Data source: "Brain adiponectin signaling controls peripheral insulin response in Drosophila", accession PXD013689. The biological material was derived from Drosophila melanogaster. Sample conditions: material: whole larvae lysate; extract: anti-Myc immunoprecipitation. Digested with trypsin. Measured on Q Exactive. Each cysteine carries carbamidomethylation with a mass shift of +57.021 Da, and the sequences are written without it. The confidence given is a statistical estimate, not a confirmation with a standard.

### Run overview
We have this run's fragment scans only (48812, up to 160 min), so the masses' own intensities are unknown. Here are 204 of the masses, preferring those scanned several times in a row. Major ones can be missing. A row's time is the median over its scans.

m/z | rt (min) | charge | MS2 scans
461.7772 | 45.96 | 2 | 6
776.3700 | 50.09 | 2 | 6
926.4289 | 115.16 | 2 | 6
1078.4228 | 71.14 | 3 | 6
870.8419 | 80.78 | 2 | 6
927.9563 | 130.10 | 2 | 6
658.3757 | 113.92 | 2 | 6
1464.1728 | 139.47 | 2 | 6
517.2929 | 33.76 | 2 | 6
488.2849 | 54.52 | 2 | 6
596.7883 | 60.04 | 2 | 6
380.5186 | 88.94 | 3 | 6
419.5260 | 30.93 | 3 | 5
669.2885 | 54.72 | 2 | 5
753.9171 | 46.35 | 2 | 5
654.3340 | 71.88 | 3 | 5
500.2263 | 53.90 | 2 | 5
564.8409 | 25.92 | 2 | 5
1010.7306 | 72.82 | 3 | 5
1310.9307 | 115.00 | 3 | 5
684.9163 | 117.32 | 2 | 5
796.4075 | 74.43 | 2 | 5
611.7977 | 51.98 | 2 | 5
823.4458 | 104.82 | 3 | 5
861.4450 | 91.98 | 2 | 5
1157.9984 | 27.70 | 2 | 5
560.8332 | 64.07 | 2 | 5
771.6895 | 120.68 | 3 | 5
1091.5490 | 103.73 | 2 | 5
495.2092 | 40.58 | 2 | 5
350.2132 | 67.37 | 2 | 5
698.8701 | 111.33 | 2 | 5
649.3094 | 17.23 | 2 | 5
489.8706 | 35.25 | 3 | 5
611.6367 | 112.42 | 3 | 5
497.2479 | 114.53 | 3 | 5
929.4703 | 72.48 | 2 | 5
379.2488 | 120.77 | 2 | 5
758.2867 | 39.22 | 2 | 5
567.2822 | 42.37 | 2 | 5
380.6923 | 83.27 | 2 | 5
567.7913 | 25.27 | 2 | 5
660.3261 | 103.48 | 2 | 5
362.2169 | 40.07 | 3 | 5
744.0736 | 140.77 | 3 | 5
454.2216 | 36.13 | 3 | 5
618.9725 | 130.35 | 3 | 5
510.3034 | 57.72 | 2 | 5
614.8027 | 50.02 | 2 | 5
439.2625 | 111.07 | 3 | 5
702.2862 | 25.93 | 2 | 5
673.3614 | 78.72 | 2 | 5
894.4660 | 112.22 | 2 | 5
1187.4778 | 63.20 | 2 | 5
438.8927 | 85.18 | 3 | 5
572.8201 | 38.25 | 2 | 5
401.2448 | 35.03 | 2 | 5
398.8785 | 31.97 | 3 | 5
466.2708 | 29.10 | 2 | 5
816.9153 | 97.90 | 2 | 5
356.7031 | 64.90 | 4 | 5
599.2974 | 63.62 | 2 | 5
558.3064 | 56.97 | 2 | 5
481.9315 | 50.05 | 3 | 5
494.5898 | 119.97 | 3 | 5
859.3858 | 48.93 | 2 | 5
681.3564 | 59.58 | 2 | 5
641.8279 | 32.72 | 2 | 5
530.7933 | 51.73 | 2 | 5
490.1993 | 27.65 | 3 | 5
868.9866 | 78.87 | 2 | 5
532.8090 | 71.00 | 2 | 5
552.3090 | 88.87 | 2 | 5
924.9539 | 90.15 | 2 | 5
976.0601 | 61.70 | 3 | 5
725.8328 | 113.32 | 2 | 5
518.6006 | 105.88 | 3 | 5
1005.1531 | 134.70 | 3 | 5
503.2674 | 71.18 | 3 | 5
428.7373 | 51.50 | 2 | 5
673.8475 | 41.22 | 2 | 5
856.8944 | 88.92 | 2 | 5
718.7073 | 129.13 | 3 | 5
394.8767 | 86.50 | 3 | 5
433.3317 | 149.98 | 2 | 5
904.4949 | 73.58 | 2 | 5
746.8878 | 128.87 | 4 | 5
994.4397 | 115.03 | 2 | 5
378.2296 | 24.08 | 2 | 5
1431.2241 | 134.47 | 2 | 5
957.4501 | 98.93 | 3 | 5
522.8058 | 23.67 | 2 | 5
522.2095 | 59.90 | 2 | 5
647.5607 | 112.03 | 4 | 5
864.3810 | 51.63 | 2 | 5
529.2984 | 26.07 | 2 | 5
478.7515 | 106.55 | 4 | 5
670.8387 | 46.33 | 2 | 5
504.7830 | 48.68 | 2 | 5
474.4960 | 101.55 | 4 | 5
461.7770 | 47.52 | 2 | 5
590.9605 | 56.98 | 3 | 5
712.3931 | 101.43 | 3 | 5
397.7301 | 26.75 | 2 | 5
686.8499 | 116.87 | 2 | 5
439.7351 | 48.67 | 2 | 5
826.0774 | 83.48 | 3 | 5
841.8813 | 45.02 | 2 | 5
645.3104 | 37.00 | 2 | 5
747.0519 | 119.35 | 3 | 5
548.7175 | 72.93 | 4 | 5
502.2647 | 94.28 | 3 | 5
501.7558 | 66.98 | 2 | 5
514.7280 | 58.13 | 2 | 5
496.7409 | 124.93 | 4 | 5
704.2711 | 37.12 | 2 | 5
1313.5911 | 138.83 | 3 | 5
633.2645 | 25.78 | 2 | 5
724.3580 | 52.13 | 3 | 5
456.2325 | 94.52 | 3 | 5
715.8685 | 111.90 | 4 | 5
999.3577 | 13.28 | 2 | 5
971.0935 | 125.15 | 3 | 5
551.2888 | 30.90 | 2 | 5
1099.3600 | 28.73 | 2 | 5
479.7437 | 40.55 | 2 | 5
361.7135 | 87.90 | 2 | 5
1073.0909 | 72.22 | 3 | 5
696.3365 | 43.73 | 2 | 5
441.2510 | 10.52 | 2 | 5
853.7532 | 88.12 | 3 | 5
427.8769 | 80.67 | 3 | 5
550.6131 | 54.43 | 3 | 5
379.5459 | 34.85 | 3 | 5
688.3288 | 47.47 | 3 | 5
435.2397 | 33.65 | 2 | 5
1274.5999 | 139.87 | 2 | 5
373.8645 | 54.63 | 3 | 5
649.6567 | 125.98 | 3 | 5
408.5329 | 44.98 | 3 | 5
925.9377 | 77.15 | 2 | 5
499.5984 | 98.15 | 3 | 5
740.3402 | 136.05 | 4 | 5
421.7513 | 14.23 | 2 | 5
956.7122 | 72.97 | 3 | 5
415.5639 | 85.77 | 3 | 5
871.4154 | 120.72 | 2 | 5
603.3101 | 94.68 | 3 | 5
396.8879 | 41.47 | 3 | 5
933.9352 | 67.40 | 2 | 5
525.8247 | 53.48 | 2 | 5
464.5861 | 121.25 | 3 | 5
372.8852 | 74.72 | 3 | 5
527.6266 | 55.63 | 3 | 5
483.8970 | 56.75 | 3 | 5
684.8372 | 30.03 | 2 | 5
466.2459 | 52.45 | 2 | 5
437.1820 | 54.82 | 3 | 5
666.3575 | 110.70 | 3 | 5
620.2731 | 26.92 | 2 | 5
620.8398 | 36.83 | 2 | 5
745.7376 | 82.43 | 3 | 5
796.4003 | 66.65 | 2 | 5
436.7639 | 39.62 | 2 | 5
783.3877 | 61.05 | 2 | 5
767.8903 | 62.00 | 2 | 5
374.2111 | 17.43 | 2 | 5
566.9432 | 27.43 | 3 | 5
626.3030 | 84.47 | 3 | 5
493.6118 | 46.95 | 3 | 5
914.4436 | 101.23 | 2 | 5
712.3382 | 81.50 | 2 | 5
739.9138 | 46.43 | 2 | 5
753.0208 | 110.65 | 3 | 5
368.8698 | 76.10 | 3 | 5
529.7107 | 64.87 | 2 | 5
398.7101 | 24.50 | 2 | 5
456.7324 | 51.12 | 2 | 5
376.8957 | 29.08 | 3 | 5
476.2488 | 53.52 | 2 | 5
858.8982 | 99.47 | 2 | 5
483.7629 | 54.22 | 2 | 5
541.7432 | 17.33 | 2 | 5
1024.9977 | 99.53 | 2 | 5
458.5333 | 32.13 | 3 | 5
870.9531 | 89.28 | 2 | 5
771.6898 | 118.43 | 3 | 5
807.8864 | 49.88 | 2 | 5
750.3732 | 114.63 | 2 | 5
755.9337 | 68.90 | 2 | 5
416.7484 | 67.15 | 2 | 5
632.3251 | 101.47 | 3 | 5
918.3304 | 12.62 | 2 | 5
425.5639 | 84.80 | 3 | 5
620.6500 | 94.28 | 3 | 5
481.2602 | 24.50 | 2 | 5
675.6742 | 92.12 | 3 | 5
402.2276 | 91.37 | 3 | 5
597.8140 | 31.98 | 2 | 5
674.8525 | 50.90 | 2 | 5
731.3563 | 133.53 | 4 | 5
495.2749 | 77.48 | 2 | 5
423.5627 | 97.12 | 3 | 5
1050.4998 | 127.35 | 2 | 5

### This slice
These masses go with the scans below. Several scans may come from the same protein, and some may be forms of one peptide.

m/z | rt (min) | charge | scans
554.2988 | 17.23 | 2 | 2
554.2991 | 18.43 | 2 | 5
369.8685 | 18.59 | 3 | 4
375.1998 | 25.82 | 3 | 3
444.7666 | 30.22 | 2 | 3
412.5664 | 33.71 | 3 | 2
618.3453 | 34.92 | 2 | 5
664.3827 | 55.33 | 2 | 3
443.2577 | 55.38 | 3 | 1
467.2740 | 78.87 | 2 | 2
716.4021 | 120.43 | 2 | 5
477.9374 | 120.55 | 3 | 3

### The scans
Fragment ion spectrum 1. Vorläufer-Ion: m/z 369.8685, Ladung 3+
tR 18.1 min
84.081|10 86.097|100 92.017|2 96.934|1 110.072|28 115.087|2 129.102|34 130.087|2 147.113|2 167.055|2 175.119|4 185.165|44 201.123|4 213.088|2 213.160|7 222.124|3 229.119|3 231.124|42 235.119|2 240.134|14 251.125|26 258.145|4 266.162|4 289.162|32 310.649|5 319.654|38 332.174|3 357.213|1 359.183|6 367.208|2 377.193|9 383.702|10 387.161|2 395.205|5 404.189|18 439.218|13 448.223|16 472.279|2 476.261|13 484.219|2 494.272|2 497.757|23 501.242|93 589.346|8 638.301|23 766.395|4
Top candidate: LVEKHPDGGR 99%
Protein: Small ribosomal subunit protein eS19A (RpS19a, P39018)
Fragment ions:
- Imm-K-NH3, 84.081
- Imm-L/I, 86.097
- Imm-H, 110.072
- y1, 175.119
- a2, 185.165
- int(VE-CO), 201.123
- int(PD), 213.088
- b2, 213.160
- int(VE), 229.119
- int(HP), 235.119
- int(EK-H2O), 240.134
- y5^2, 251.125
- int(EK), 258.145
- int(KH), 266.162
- y3, 289.162
- y6-H2O^2, 310.649
- y6^2, 319.654
- y9^3, 332.174
- int(VEK), 357.213
- int(EKH-H2O), 377.193
- y7^2, 383.702
- y4-NH3, 387.161
- int(EKH), 395.205
- y4, 404.189
- y8-H2O^2, 439.218
- y8^2, 448.223
- y5-NH3, 484.219
- int(VEKH), 494.272
- y9^2, 497.757
- y5, 501.242
- b5-H2O, 589.346
- y6, 638.301
- y7, 766.395

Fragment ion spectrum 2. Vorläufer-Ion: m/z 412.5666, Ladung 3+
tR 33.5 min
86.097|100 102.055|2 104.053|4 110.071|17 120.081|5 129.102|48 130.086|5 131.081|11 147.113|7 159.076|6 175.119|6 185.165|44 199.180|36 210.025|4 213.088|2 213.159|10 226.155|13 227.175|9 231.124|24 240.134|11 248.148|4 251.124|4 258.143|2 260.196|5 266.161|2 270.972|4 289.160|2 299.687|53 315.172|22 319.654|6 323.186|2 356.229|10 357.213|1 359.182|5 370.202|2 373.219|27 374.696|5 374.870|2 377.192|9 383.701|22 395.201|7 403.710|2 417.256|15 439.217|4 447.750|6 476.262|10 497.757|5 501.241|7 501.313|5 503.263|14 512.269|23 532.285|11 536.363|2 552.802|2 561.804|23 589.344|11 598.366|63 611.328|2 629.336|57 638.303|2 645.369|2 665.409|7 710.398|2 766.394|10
Compared with scan 1, this peptide measures about 128.09 Da heavier. Recurring here: that scan's b2. Moved by the same mass, divided by the ion's charge: scan 1's y3 to 417.256 (y4 here), y4 to 532.285 (y5 here), y5 to 629.336 (y6 here), y5^2 to 315.172 (y6^2 here), y6 to 766.394 (y7 here).
Top candidate: LVEKHPDGGRK 99%
Protein: Small ribosomal subunit protein eS19A (RpS19a, P39018)
Fragment ions:
- Imm-L/I, 86.097
- Imm-E, 102.055
- Imm-H, 110.071
- y1-H2O, 129.102
- y1-NH3, 130.086
- y1, 147.113
- a2, 185.165
- int(PD), 213.088
- b2, 213.159
- int(EK-H2O), 240.134
- int(EK), 258.143
- int(KH), 266.161
- y6^2, 315.172
- int(VEK), 357.213
- y7-H2O^2, 374.696
- y10^3, 374.870
- int(EKH-H2O), 377.192
- y7^2, 383.701
- int(EKH), 395.201
- y4, 417.256
- y8^2, 447.750
- y9-H2O^2, 503.263
- y9^2, 512.269
- y5, 532.285
- y10-H2O^2, 552.802
- y10^2, 561.804
- b5-H2O, 589.344
- y6-H2O, 611.328
- y6, 629.336
- y7, 766.394

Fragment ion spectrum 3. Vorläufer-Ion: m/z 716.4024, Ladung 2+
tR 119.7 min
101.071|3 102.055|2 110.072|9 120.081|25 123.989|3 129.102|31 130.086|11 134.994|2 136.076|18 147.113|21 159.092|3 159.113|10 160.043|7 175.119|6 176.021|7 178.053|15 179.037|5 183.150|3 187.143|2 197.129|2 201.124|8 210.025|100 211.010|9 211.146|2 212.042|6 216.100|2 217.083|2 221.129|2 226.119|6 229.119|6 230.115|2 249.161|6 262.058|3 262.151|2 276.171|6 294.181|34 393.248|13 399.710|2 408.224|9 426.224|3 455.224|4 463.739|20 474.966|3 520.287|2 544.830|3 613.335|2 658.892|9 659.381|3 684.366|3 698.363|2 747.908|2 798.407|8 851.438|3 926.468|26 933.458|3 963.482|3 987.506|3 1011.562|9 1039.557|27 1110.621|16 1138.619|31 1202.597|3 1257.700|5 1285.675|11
Top candidate: DLDRIANQIVFK 99%
Protein: Small ribosomal subunit protein eS19A (RpS19a, P39018)
Fragment ions:
- Imm-Q, 101.071
- Imm-F, 120.081
- y1-H2O, 129.102
- y1-NH3, 130.086
- y1, 147.113
- a2, 201.124
- b2, 229.119
- y2-H2O, 276.171
- y2, 294.181
- y3, 393.248
- b7^2, 399.710
- b8-NH3^2, 455.224
- b8^2, 463.739
- b9^2, 520.287
- y9^2, 544.830
- b5, 613.335
- y11^2, 658.892
- b6, 684.366
- b7, 798.407
- b8, 926.468
- a9, 1011.562
- b9, 1039.557
- a10, 1110.621
- b10, 1138.619
- a11, 1257.700
- b11, 1285.675

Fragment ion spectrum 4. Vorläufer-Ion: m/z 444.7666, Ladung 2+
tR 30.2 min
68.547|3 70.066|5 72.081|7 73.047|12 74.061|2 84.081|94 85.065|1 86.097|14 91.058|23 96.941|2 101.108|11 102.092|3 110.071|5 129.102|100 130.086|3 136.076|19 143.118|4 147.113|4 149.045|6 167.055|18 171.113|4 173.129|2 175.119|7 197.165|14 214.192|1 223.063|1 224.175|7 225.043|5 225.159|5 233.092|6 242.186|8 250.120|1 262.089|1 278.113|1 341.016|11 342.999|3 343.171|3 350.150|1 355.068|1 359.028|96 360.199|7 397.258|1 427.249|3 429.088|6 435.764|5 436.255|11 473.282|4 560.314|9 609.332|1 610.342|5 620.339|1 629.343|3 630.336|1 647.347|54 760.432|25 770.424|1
Top candidate: KLSSIGQR 99%
Protein: Small ribosomal subunit protein eS19A (RpS19a, P39018)
Fragment ions:
- Imm-K-NH3, 84.081
- Imm-L/I, 86.097
- a1, 101.108
- y1, 175.119
- a2, 214.192
- b2-H2O, 224.175
- b2-NH3, 225.159
- b2, 242.186
- y3-NH3, 343.171
- y3, 360.199
- precursor-H2O^2, 435.764
- precursor-NH3^2, 436.255
- y4, 473.282
- y5, 560.314
- y6, 647.347
- y7, 760.432

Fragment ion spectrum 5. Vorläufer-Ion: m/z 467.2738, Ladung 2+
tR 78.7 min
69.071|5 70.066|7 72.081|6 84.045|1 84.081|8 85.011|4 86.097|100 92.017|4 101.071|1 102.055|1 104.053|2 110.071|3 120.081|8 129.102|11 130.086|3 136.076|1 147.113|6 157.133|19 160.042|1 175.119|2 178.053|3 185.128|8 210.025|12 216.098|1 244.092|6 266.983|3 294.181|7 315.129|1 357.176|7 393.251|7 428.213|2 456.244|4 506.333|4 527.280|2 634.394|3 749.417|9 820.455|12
Compared with scan 3, the neutral mass is about 498.26 Da lighter. Shared peaks include that scan's y1, y2 and y3. Moved by the same mass: scan 3's b8 to 428.213 (b4 here).
Top candidate: IAN[+0.9840]QIVFK 98%
Protein: Small ribosomal subunit protein eS19A (RpS19a, P39018)
Fragment ions:
- Imm-V, 72.081
- Imm-Q-NH3, 84.045
- Imm-K-NH3, 84.081
- Imm-L/I, 86.097
- Imm-Q, 101.071
- Imm-F, 120.081
- y1-H2O, 129.102
- y1-NH3, 130.086
- y1, 147.113
- a2, 157.133
- b2, 185.128
- int(N[+0.9840]Q-CO), 216.098
- int(N[+0.9840]Q), 244.092
- y2, 294.181
- int(AN[+0.9840]Q), 315.129
- int(N[+0.9840]QI), 357.176
- y3, 393.251
- b4, 428.213
- int(N[+0.9840]QIV), 456.244
- y4, 506.333
- y5, 634.394
- y6, 749.417
- y7, 820.455

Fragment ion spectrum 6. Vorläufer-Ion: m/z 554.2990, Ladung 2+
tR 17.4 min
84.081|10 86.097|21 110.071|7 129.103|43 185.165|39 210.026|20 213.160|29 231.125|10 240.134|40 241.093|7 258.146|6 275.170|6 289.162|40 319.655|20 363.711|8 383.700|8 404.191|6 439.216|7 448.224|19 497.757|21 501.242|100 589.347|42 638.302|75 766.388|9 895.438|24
Same neutral mass as scan 1, at another charge. Recurring here: scan 1's y4, y5, y6, y6^2, y7, y7^2, y8^2 and y9^2.
Top candidate: LVEKHPDGGR 99%
Protein: Small ribosomal subunit protein eS19A (RpS19a, P39018)
Fragment ions:
- Imm-K-NH3, 84.081
- Imm-L/I, 86.097
- Imm-H, 110.071
- a2, 185.165
- b2, 213.160
- int(EK-H2O), 240.134
- int(EK), 258.146
- y3, 289.162
- y6^2, 319.655
- y7^2, 383.700
- y4, 404.191
- y8-H2O^2, 439.216
- y8^2, 448.224
- y9^2, 497.757
- y5, 501.242
- b5-H2O, 589.347
- y6, 638.302
- y7, 766.388
- y8, 895.438

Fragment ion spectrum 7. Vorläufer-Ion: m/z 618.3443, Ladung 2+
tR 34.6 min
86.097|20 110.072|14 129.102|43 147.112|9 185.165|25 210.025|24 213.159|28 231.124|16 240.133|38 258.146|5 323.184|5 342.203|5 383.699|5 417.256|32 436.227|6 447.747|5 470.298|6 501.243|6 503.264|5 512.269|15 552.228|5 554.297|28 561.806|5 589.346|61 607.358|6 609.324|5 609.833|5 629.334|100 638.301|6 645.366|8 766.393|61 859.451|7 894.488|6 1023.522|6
The same neutral mass as scan 2, in a different charge state. Shared peaks include that scan's y1, y4, y6, y7, y7^2, y8^2, y9^2 and y10^2.
Top candidate: LVEKHPDGGRK 99%
Protein: Small ribosomal subunit protein eS19A (RpS19a, P39018)
Fragment ions:
- Imm-L/I, 86.097
- Imm-H, 110.072
- y1-H2O, 129.102
- y1, 147.112
- a2, 185.165
- b2, 213.159
- int(EK-H2O), 240.133
- int(EK), 258.146
- b3, 342.203
- y7^2, 383.699
- y4, 417.256
- y8^2, 447.747
- b4, 470.298
- y9-H2O^2, 503.264
- y9^2, 512.269
- y10^2, 561.806
- b5-H2O, 589.346
- b5, 607.358
- precursor-NH3^2, 609.833
- y6, 629.334
- y7, 766.393
- y8, 894.488
- y9, 1023.522

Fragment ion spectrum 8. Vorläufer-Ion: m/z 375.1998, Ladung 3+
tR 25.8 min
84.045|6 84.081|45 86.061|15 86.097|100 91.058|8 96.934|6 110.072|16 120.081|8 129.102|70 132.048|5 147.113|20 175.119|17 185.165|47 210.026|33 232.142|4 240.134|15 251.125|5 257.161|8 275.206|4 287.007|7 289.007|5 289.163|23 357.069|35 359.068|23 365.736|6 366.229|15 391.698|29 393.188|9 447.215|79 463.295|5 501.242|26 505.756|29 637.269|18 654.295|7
Compared with scan 1, this peptide measures about 15.99 Da heavier. Shared peaks include that scan's y1, y3, y5 and y5^2. Moved by the same mass, divided by the ion's charge: that scan's y6 to 654.295, y7^2 to 391.698, y9^2 to 505.756.
Top candidate: LVEKH[+15.9949]PDGGR 90%
Protein: Small ribosomal subunit protein eS19A (RpS19a, P39018)
Fragment ions:
- Imm-E-H2O, 84.045
- Imm-K-NH3, 84.081
- Imm-L/I, 86.097
- Imm-H, 110.072
- y1, 175.119
- a2, 185.165
- y2, 232.142
- y5^2, 251.125
- y3, 289.163
- y7^2, 391.698
- y8-H2O^2, 447.215
- y5, 501.242
- y9^2, 505.756
- y6-NH3, 637.269
- y6, 654.295

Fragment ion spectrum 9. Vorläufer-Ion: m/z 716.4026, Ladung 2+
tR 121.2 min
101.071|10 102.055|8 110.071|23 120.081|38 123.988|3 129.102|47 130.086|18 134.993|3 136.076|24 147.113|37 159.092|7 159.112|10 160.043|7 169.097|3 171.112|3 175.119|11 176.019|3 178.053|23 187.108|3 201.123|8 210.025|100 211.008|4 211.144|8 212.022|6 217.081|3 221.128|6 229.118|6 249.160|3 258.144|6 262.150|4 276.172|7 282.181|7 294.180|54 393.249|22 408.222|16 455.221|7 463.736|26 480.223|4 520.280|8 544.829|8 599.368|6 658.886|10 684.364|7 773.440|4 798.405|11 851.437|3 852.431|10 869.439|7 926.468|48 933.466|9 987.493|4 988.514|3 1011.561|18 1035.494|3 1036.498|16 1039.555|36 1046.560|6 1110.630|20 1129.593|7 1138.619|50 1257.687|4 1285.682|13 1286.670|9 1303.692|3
Same precursor as scan 3. The peaks in common include that scan's b9^2, b10, b11, y1, y2, y3, y9^2 and y11^2.
Top candidate: DLDRIANQIVFK 99%
Protein: Small ribosomal subunit protein eS19A (RpS19a, P39018)
Fragment ions:
- Imm-Q, 101.071
- Imm-F, 120.081
- y1-H2O, 129.102
- y1-NH3, 130.086
- y1, 147.113
- a2, 201.123
- b2, 229.118
- y2-H2O, 276.172
- y2, 294.180
- y3, 393.249
- b8-NH3^2, 455.221
- b8^2, 463.736
- b9^2, 520.280
- y9^2, 544.829
- y11^2, 658.886
- b6, 684.364
- b7, 798.405
- b8, 926.468
- a9, 1011.561
- b9, 1039.555
- a10, 1110.630
- b10, 1138.619
- a11, 1257.687
- b11, 1285.682

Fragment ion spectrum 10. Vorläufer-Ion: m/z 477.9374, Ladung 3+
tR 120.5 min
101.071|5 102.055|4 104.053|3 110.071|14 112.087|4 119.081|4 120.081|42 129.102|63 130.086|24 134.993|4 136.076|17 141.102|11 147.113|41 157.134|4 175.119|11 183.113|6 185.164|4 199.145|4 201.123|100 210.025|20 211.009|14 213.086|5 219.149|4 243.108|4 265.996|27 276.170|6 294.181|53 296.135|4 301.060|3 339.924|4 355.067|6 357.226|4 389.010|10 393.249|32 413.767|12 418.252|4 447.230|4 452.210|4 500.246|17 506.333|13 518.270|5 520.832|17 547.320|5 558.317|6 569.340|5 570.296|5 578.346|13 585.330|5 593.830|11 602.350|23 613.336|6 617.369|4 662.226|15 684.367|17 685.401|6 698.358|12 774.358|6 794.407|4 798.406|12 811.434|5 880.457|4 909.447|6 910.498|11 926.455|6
Same neutral mass as scan 3, at another charge. Recurring here: that scan's b5, b6, b7, y1, y2 and y3.
Top candidate: DLDRIANQIVFK 99%
Protein: Small ribosomal subunit protein eS19A (RpS19a, P39018)
Fragment ions:
- Imm-Q, 101.071
- Imm-R-NH3, 112.087
- Imm-F, 120.081
- y1-H2O, 129.102
- y1-NH3, 130.086
- y1, 147.113
- a2, 201.123
- int(NQ), 243.108
- y2-H2O, 276.170
- y2, 294.181
- y3, 393.249
- b4, 500.246
- y4, 506.333
- y10-NH3^2, 593.830
- y10^2, 602.350
- b5, 613.336
- y5-NH3, 617.369
- b6, 684.367
- b7, 798.406
- b8-NH3, 909.447

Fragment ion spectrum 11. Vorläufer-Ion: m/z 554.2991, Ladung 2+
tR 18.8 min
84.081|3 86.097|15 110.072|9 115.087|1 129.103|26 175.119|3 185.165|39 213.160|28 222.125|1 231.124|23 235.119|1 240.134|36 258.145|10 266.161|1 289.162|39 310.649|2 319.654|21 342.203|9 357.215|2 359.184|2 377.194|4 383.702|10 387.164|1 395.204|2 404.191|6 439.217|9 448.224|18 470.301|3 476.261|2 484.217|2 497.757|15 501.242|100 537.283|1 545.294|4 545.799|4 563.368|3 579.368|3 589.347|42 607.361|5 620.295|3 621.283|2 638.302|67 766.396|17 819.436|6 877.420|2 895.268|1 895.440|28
The same neutral mass as scan 1, at another charge. The peaks in common include scan 1's y4, y5, y6, y6^2, y7, y7^2, y8^2 and y9^2.
Top candidate: LVEKHPDGGR 99%
Protein: Small ribosomal subunit protein eS19A (RpS19a, P39018)
Fragment ions:
- Imm-K-NH3, 84.081
- Imm-L/I, 86.097
- Imm-H, 110.072
- y1, 175.119
- a2, 185.165
- b2, 213.160
- int(HP), 235.119
- int(EK-H2O), 240.134
- int(EK), 258.145
- int(KH), 266.161
- y3, 289.162
- y6-H2O^2, 310.649
- y6^2, 319.654
- b3, 342.203
- int(VEK), 357.215
- int(EKH-H2O), 377.194
- y7^2, 383.702
- y4-NH3, 387.164
- int(EKH), 395.204
- y4, 404.191
- y8-H2O^2, 439.217
- y8^2, 448.224
- b4, 470.301
- y5-NH3, 484.217
- y9^2, 497.757
- y5, 501.242
- precursor-H2O^2, 545.294
- precursor-H2O^2 isotope, 545.799
- b5-H2O, 589.347
- b5, 607.361
- y6-H2O, 620.295
- y6, 638.302
- y7, 766.396
- b7, 819.436
- y8-H2O, 877.420
- y8, 895.440

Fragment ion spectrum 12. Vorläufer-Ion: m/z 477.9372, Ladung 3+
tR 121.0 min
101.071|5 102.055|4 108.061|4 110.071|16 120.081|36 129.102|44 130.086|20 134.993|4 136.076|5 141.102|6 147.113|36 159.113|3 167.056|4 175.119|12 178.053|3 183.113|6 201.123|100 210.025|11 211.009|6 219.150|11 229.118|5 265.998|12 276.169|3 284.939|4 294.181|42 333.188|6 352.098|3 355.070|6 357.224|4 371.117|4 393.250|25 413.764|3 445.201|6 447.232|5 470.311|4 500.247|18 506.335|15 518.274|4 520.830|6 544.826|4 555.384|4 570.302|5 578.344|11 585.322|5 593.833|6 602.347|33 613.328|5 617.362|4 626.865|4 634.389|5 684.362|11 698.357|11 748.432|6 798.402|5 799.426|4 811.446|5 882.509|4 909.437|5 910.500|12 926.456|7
The same neutral mass as scan 3, at another charge. Recurring here: that scan's b5, b6, b7, b8, y1, y2, y3 and y9^2.
Top candidate: DLDRIANQIVFK 99%
Protein: Small ribosomal subunit protein eS19A (RpS19a, P39018)
Fragment ions:
- Imm-Q, 101.071
- Imm-F, 120.081
- y1-H2O, 129.102
- y1-NH3, 130.086
- y1, 147.113
- a2, 201.123
- b2, 229.118
- y2-H2O, 276.169
- y2, 294.181
- y3, 393.250
- b4, 500.247
- y4, 506.335
- y9^2, 544.826
- y10-NH3^2, 593.833
- y10^2, 602.347
- b5, 613.328
- y5-NH3, 617.362
- y5, 634.389
- b6, 684.362
- y6, 748.432
- b7, 798.402
- b8-NH3, 909.437
- b8, 926.456

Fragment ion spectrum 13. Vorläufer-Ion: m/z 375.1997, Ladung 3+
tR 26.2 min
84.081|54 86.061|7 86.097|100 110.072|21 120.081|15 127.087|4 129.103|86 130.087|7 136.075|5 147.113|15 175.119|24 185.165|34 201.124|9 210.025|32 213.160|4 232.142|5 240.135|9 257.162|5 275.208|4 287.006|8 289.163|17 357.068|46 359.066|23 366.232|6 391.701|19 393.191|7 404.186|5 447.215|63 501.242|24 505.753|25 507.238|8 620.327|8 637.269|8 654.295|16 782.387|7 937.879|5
The same precursor as scan 8 and at about the same time. Shared peaks include scan 8's y1, y2, y3, y5, y6, y7^2 and y9^2.
Top candidate: LVEKH[+15.9949]PDGGR 75%
Protein: Small ribosomal subunit protein eS19A (RpS19a, P39018), if the peptide is right
Fragment ions:
- Imm-K-NH3, 84.081
- Imm-L/I, 86.097
- Imm-H, 110.072
- y1, 175.119
- a2, 185.165
- b2, 213.160
- y2, 232.142
- y3, 289.163
- y7^2, 391.701
- y4, 404.186
- y8-H2O^2, 447.215
- y5, 501.242
- y9^2, 505.753
- y6-NH3, 637.269
- y6, 654.295
- y7, 782.387

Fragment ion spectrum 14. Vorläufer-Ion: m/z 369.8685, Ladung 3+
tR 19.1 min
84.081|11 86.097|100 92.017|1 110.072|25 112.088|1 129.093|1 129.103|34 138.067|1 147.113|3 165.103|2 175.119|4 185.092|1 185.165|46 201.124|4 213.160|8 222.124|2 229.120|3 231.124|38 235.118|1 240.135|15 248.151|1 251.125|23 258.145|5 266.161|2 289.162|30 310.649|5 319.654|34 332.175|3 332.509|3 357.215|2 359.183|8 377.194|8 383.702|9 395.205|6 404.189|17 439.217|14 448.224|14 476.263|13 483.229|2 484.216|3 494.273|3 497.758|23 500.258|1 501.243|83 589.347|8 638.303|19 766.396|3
The same precursor as scan 1. Recurring here: that scan's y5^2, y6, y6^2, y7, y7^2, y8^2, y9^2 and y9^3.
Top candidate: LVEKHPDGGR 99%
Protein: Small ribosomal subunit protein eS19A (RpS19a, P39018)
Fragment ions:
- Imm-K-NH3, 84.081
- Imm-L/I, 86.097
- Imm-H, 110.072
- Imm-R-NH3, 112.088
- y1, 175.119
- a2, 185.165
- int(VE-CO), 201.124
- b2, 213.160
- int(VE), 229.120
- int(HP), 235.118
- int(EK-H2O), 240.135
- y5^2, 251.125
- int(EK), 258.145
- int(KH), 266.161
- y3, 289.162
- y6-H2O^2, 310.649
- y6^2, 319.654
- y9^3, 332.175
- y9^3 isotope, 332.509
- int(VEK), 357.215
- int(EKH-H2O), 377.194
- y7^2, 383.702
- int(EKH), 395.205
- y4, 404.189
- y8-H2O^2, 439.217
- y8^2, 448.224
- y5-H2O, 483.229
- y5-NH3, 484.216
- int(VEKH), 494.273
- y9^2, 497.758
- y5, 501.243
- b5-H2O, 589.347
- y6, 638.303
- y7, 766.396

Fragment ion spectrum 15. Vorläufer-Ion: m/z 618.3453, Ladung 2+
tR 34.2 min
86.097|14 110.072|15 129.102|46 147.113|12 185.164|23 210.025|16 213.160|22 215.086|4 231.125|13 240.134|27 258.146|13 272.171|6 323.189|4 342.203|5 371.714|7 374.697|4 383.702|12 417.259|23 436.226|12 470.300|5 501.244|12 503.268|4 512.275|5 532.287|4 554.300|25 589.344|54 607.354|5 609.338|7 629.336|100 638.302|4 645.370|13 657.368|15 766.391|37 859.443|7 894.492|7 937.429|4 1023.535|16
The same neutral mass as scan 2, at another charge. The peaks in common include that scan's b2, y1, y4, y5, y6, y7, y7^2 and y9^2.
Top candidate: LVEKHPDGGRK 99%
Protein: Small ribosomal subunit protein eS19A (RpS19a, P39018)
Fragment ions:
- Imm-L/I, 86.097
- Imm-H, 110.072
- y1-H2O, 129.102
- y1, 147.113
- a2, 185.164
- b2, 213.160
- int(EK-H2O), 240.134
- int(EK), 258.146
- b3, 342.203
- y7-H2O^2, 374.697
- y7^2, 383.702
- y4, 417.259
- b4, 470.300
- y9-H2O^2, 503.268
- y9^2, 512.275
- y5, 532.287
- b5-H2O, 589.344
- b5, 607.354
- precursor-H2O^2, 609.338
- y6, 629.336
- y7, 766.391
- b8-NH3, 859.443
- y8, 894.492
- y9, 1023.535

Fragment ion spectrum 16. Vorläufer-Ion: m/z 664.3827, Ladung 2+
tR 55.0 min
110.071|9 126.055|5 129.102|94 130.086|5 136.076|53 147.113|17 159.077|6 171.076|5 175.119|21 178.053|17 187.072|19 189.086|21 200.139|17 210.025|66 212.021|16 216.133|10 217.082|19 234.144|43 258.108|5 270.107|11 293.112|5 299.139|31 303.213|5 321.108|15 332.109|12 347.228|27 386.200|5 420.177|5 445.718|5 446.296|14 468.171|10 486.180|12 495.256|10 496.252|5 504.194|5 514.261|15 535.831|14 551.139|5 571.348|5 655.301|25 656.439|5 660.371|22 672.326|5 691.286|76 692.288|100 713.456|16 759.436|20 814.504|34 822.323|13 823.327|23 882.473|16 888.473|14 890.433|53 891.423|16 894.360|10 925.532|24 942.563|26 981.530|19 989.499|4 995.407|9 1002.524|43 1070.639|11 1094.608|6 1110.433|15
Top candidate: DAAKQTGPIVISK 99%
Protein: Small ribosomal subunit protein eS19A (RpS19a, P39018)
Fragment ions:
- y1-H2O, 129.102
- y1-NH3, 130.086
- y1, 147.113
- a2, 159.077
- b2, 187.072
- y2-H2O, 216.133
- y2, 234.144
- b3, 258.108
- y3, 347.228
- b4, 386.200
- y4, 446.296
- b5-H2O, 496.252
- b5, 514.261
- y10^2, 535.831
- y11^2, 571.348
- b7-NH3, 655.301
- y6, 656.439
- b7, 672.326
- y7, 713.456
- y8, 814.504
- b9, 882.473
- y9-NH3, 925.532
- y9, 942.563
- b10, 981.530
- y10, 1070.639
- b11, 1094.608

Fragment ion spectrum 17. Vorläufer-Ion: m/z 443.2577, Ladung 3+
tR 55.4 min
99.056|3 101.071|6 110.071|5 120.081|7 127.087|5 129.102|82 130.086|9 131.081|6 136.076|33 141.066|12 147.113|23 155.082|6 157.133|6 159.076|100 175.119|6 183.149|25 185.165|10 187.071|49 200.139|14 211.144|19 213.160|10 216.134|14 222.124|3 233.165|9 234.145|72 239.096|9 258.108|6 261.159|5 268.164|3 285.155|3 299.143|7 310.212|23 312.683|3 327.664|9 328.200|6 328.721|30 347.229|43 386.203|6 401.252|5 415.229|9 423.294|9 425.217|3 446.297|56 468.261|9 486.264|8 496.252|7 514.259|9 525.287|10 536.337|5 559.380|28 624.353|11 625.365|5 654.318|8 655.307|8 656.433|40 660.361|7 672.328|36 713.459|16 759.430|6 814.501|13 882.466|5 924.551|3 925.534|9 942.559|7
The same neutral mass as scan 16, in a different charge state and at about the same time. The peaks in common include scan 16's y1, y2, y3, y4, y6, y7, y8 and y9.
Top candidate: DAAKQTGPIVISK 99%
Protein: Small ribosomal subunit protein eS19A (RpS19a, P39018)
Fragment ions:
- Imm-Q, 101.071
- int(GP-CO), 127.087
- y1-H2O, 129.102
- y1-NH3, 130.086
- y1, 147.113
- int(GP), 155.082
- a2, 159.076
- int(PI-CO), 183.149
- int(IV-CO), 185.165
- b2, 187.071
- int(AK), 200.139
- int(PI), 211.144
- int(IV), 213.160
- y2-H2O, 216.134
- y2, 234.145
- b3, 258.108
- int(GPI), 268.164
- int(PIV), 310.212
- b7-H2O^2, 327.664
- int(AKQ), 328.200
- y6^2, 328.721
- y3, 347.229
- b4, 386.203
- int(KQTG), 415.229
- int(PIVI), 423.294
- y4, 446.297
- a5, 486.264
- b5-H2O, 496.252
- b5, 514.259
- y5, 559.380
- b7-H2O, 654.318
- b7-NH3, 655.307
- y6, 656.433
- b7, 672.328
- y7, 713.459
- y8, 814.501
- b9, 882.466
- y9-H2O, 924.551
- y9-NH3, 925.534
- y9, 942.559

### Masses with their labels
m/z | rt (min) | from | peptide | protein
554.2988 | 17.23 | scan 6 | LVEKHPDGGR | RpS19a
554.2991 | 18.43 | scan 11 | LVEKHPDGGR | RpS19a
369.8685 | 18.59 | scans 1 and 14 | LVEKHPDGGR | RpS19a
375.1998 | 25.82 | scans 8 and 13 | LVEKH[+15.9949]PDGGR | RpS19a
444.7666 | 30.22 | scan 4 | KLSSIGQR | RpS19a
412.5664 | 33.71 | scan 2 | LVEKHPDGGRK | RpS19a
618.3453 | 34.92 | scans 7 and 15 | LVEKHPDGGRK | RpS19a
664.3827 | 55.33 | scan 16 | DAAKQTGPIVISK | RpS19a
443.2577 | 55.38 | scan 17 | DAAKQTGPIVISK | RpS19a
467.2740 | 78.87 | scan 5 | IAN[+0.9840]QIVFK | RpS19a
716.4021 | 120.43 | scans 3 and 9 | DLDRIANQIVFK | RpS19a
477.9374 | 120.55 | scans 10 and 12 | DLDRIANQIVFK | RpS19a

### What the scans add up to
- Scans 1, 2, 3, 4, 5, 6, 7, 8, 9, 10, 11, 12, 14, 15, 16 and 17: 6 peptides of Small ribosomal subunit protein eS19A (RpS19a, P39018). These scans cover residues 112-141 and 144-156 of its 156 residues. Scan 13 may belong here too.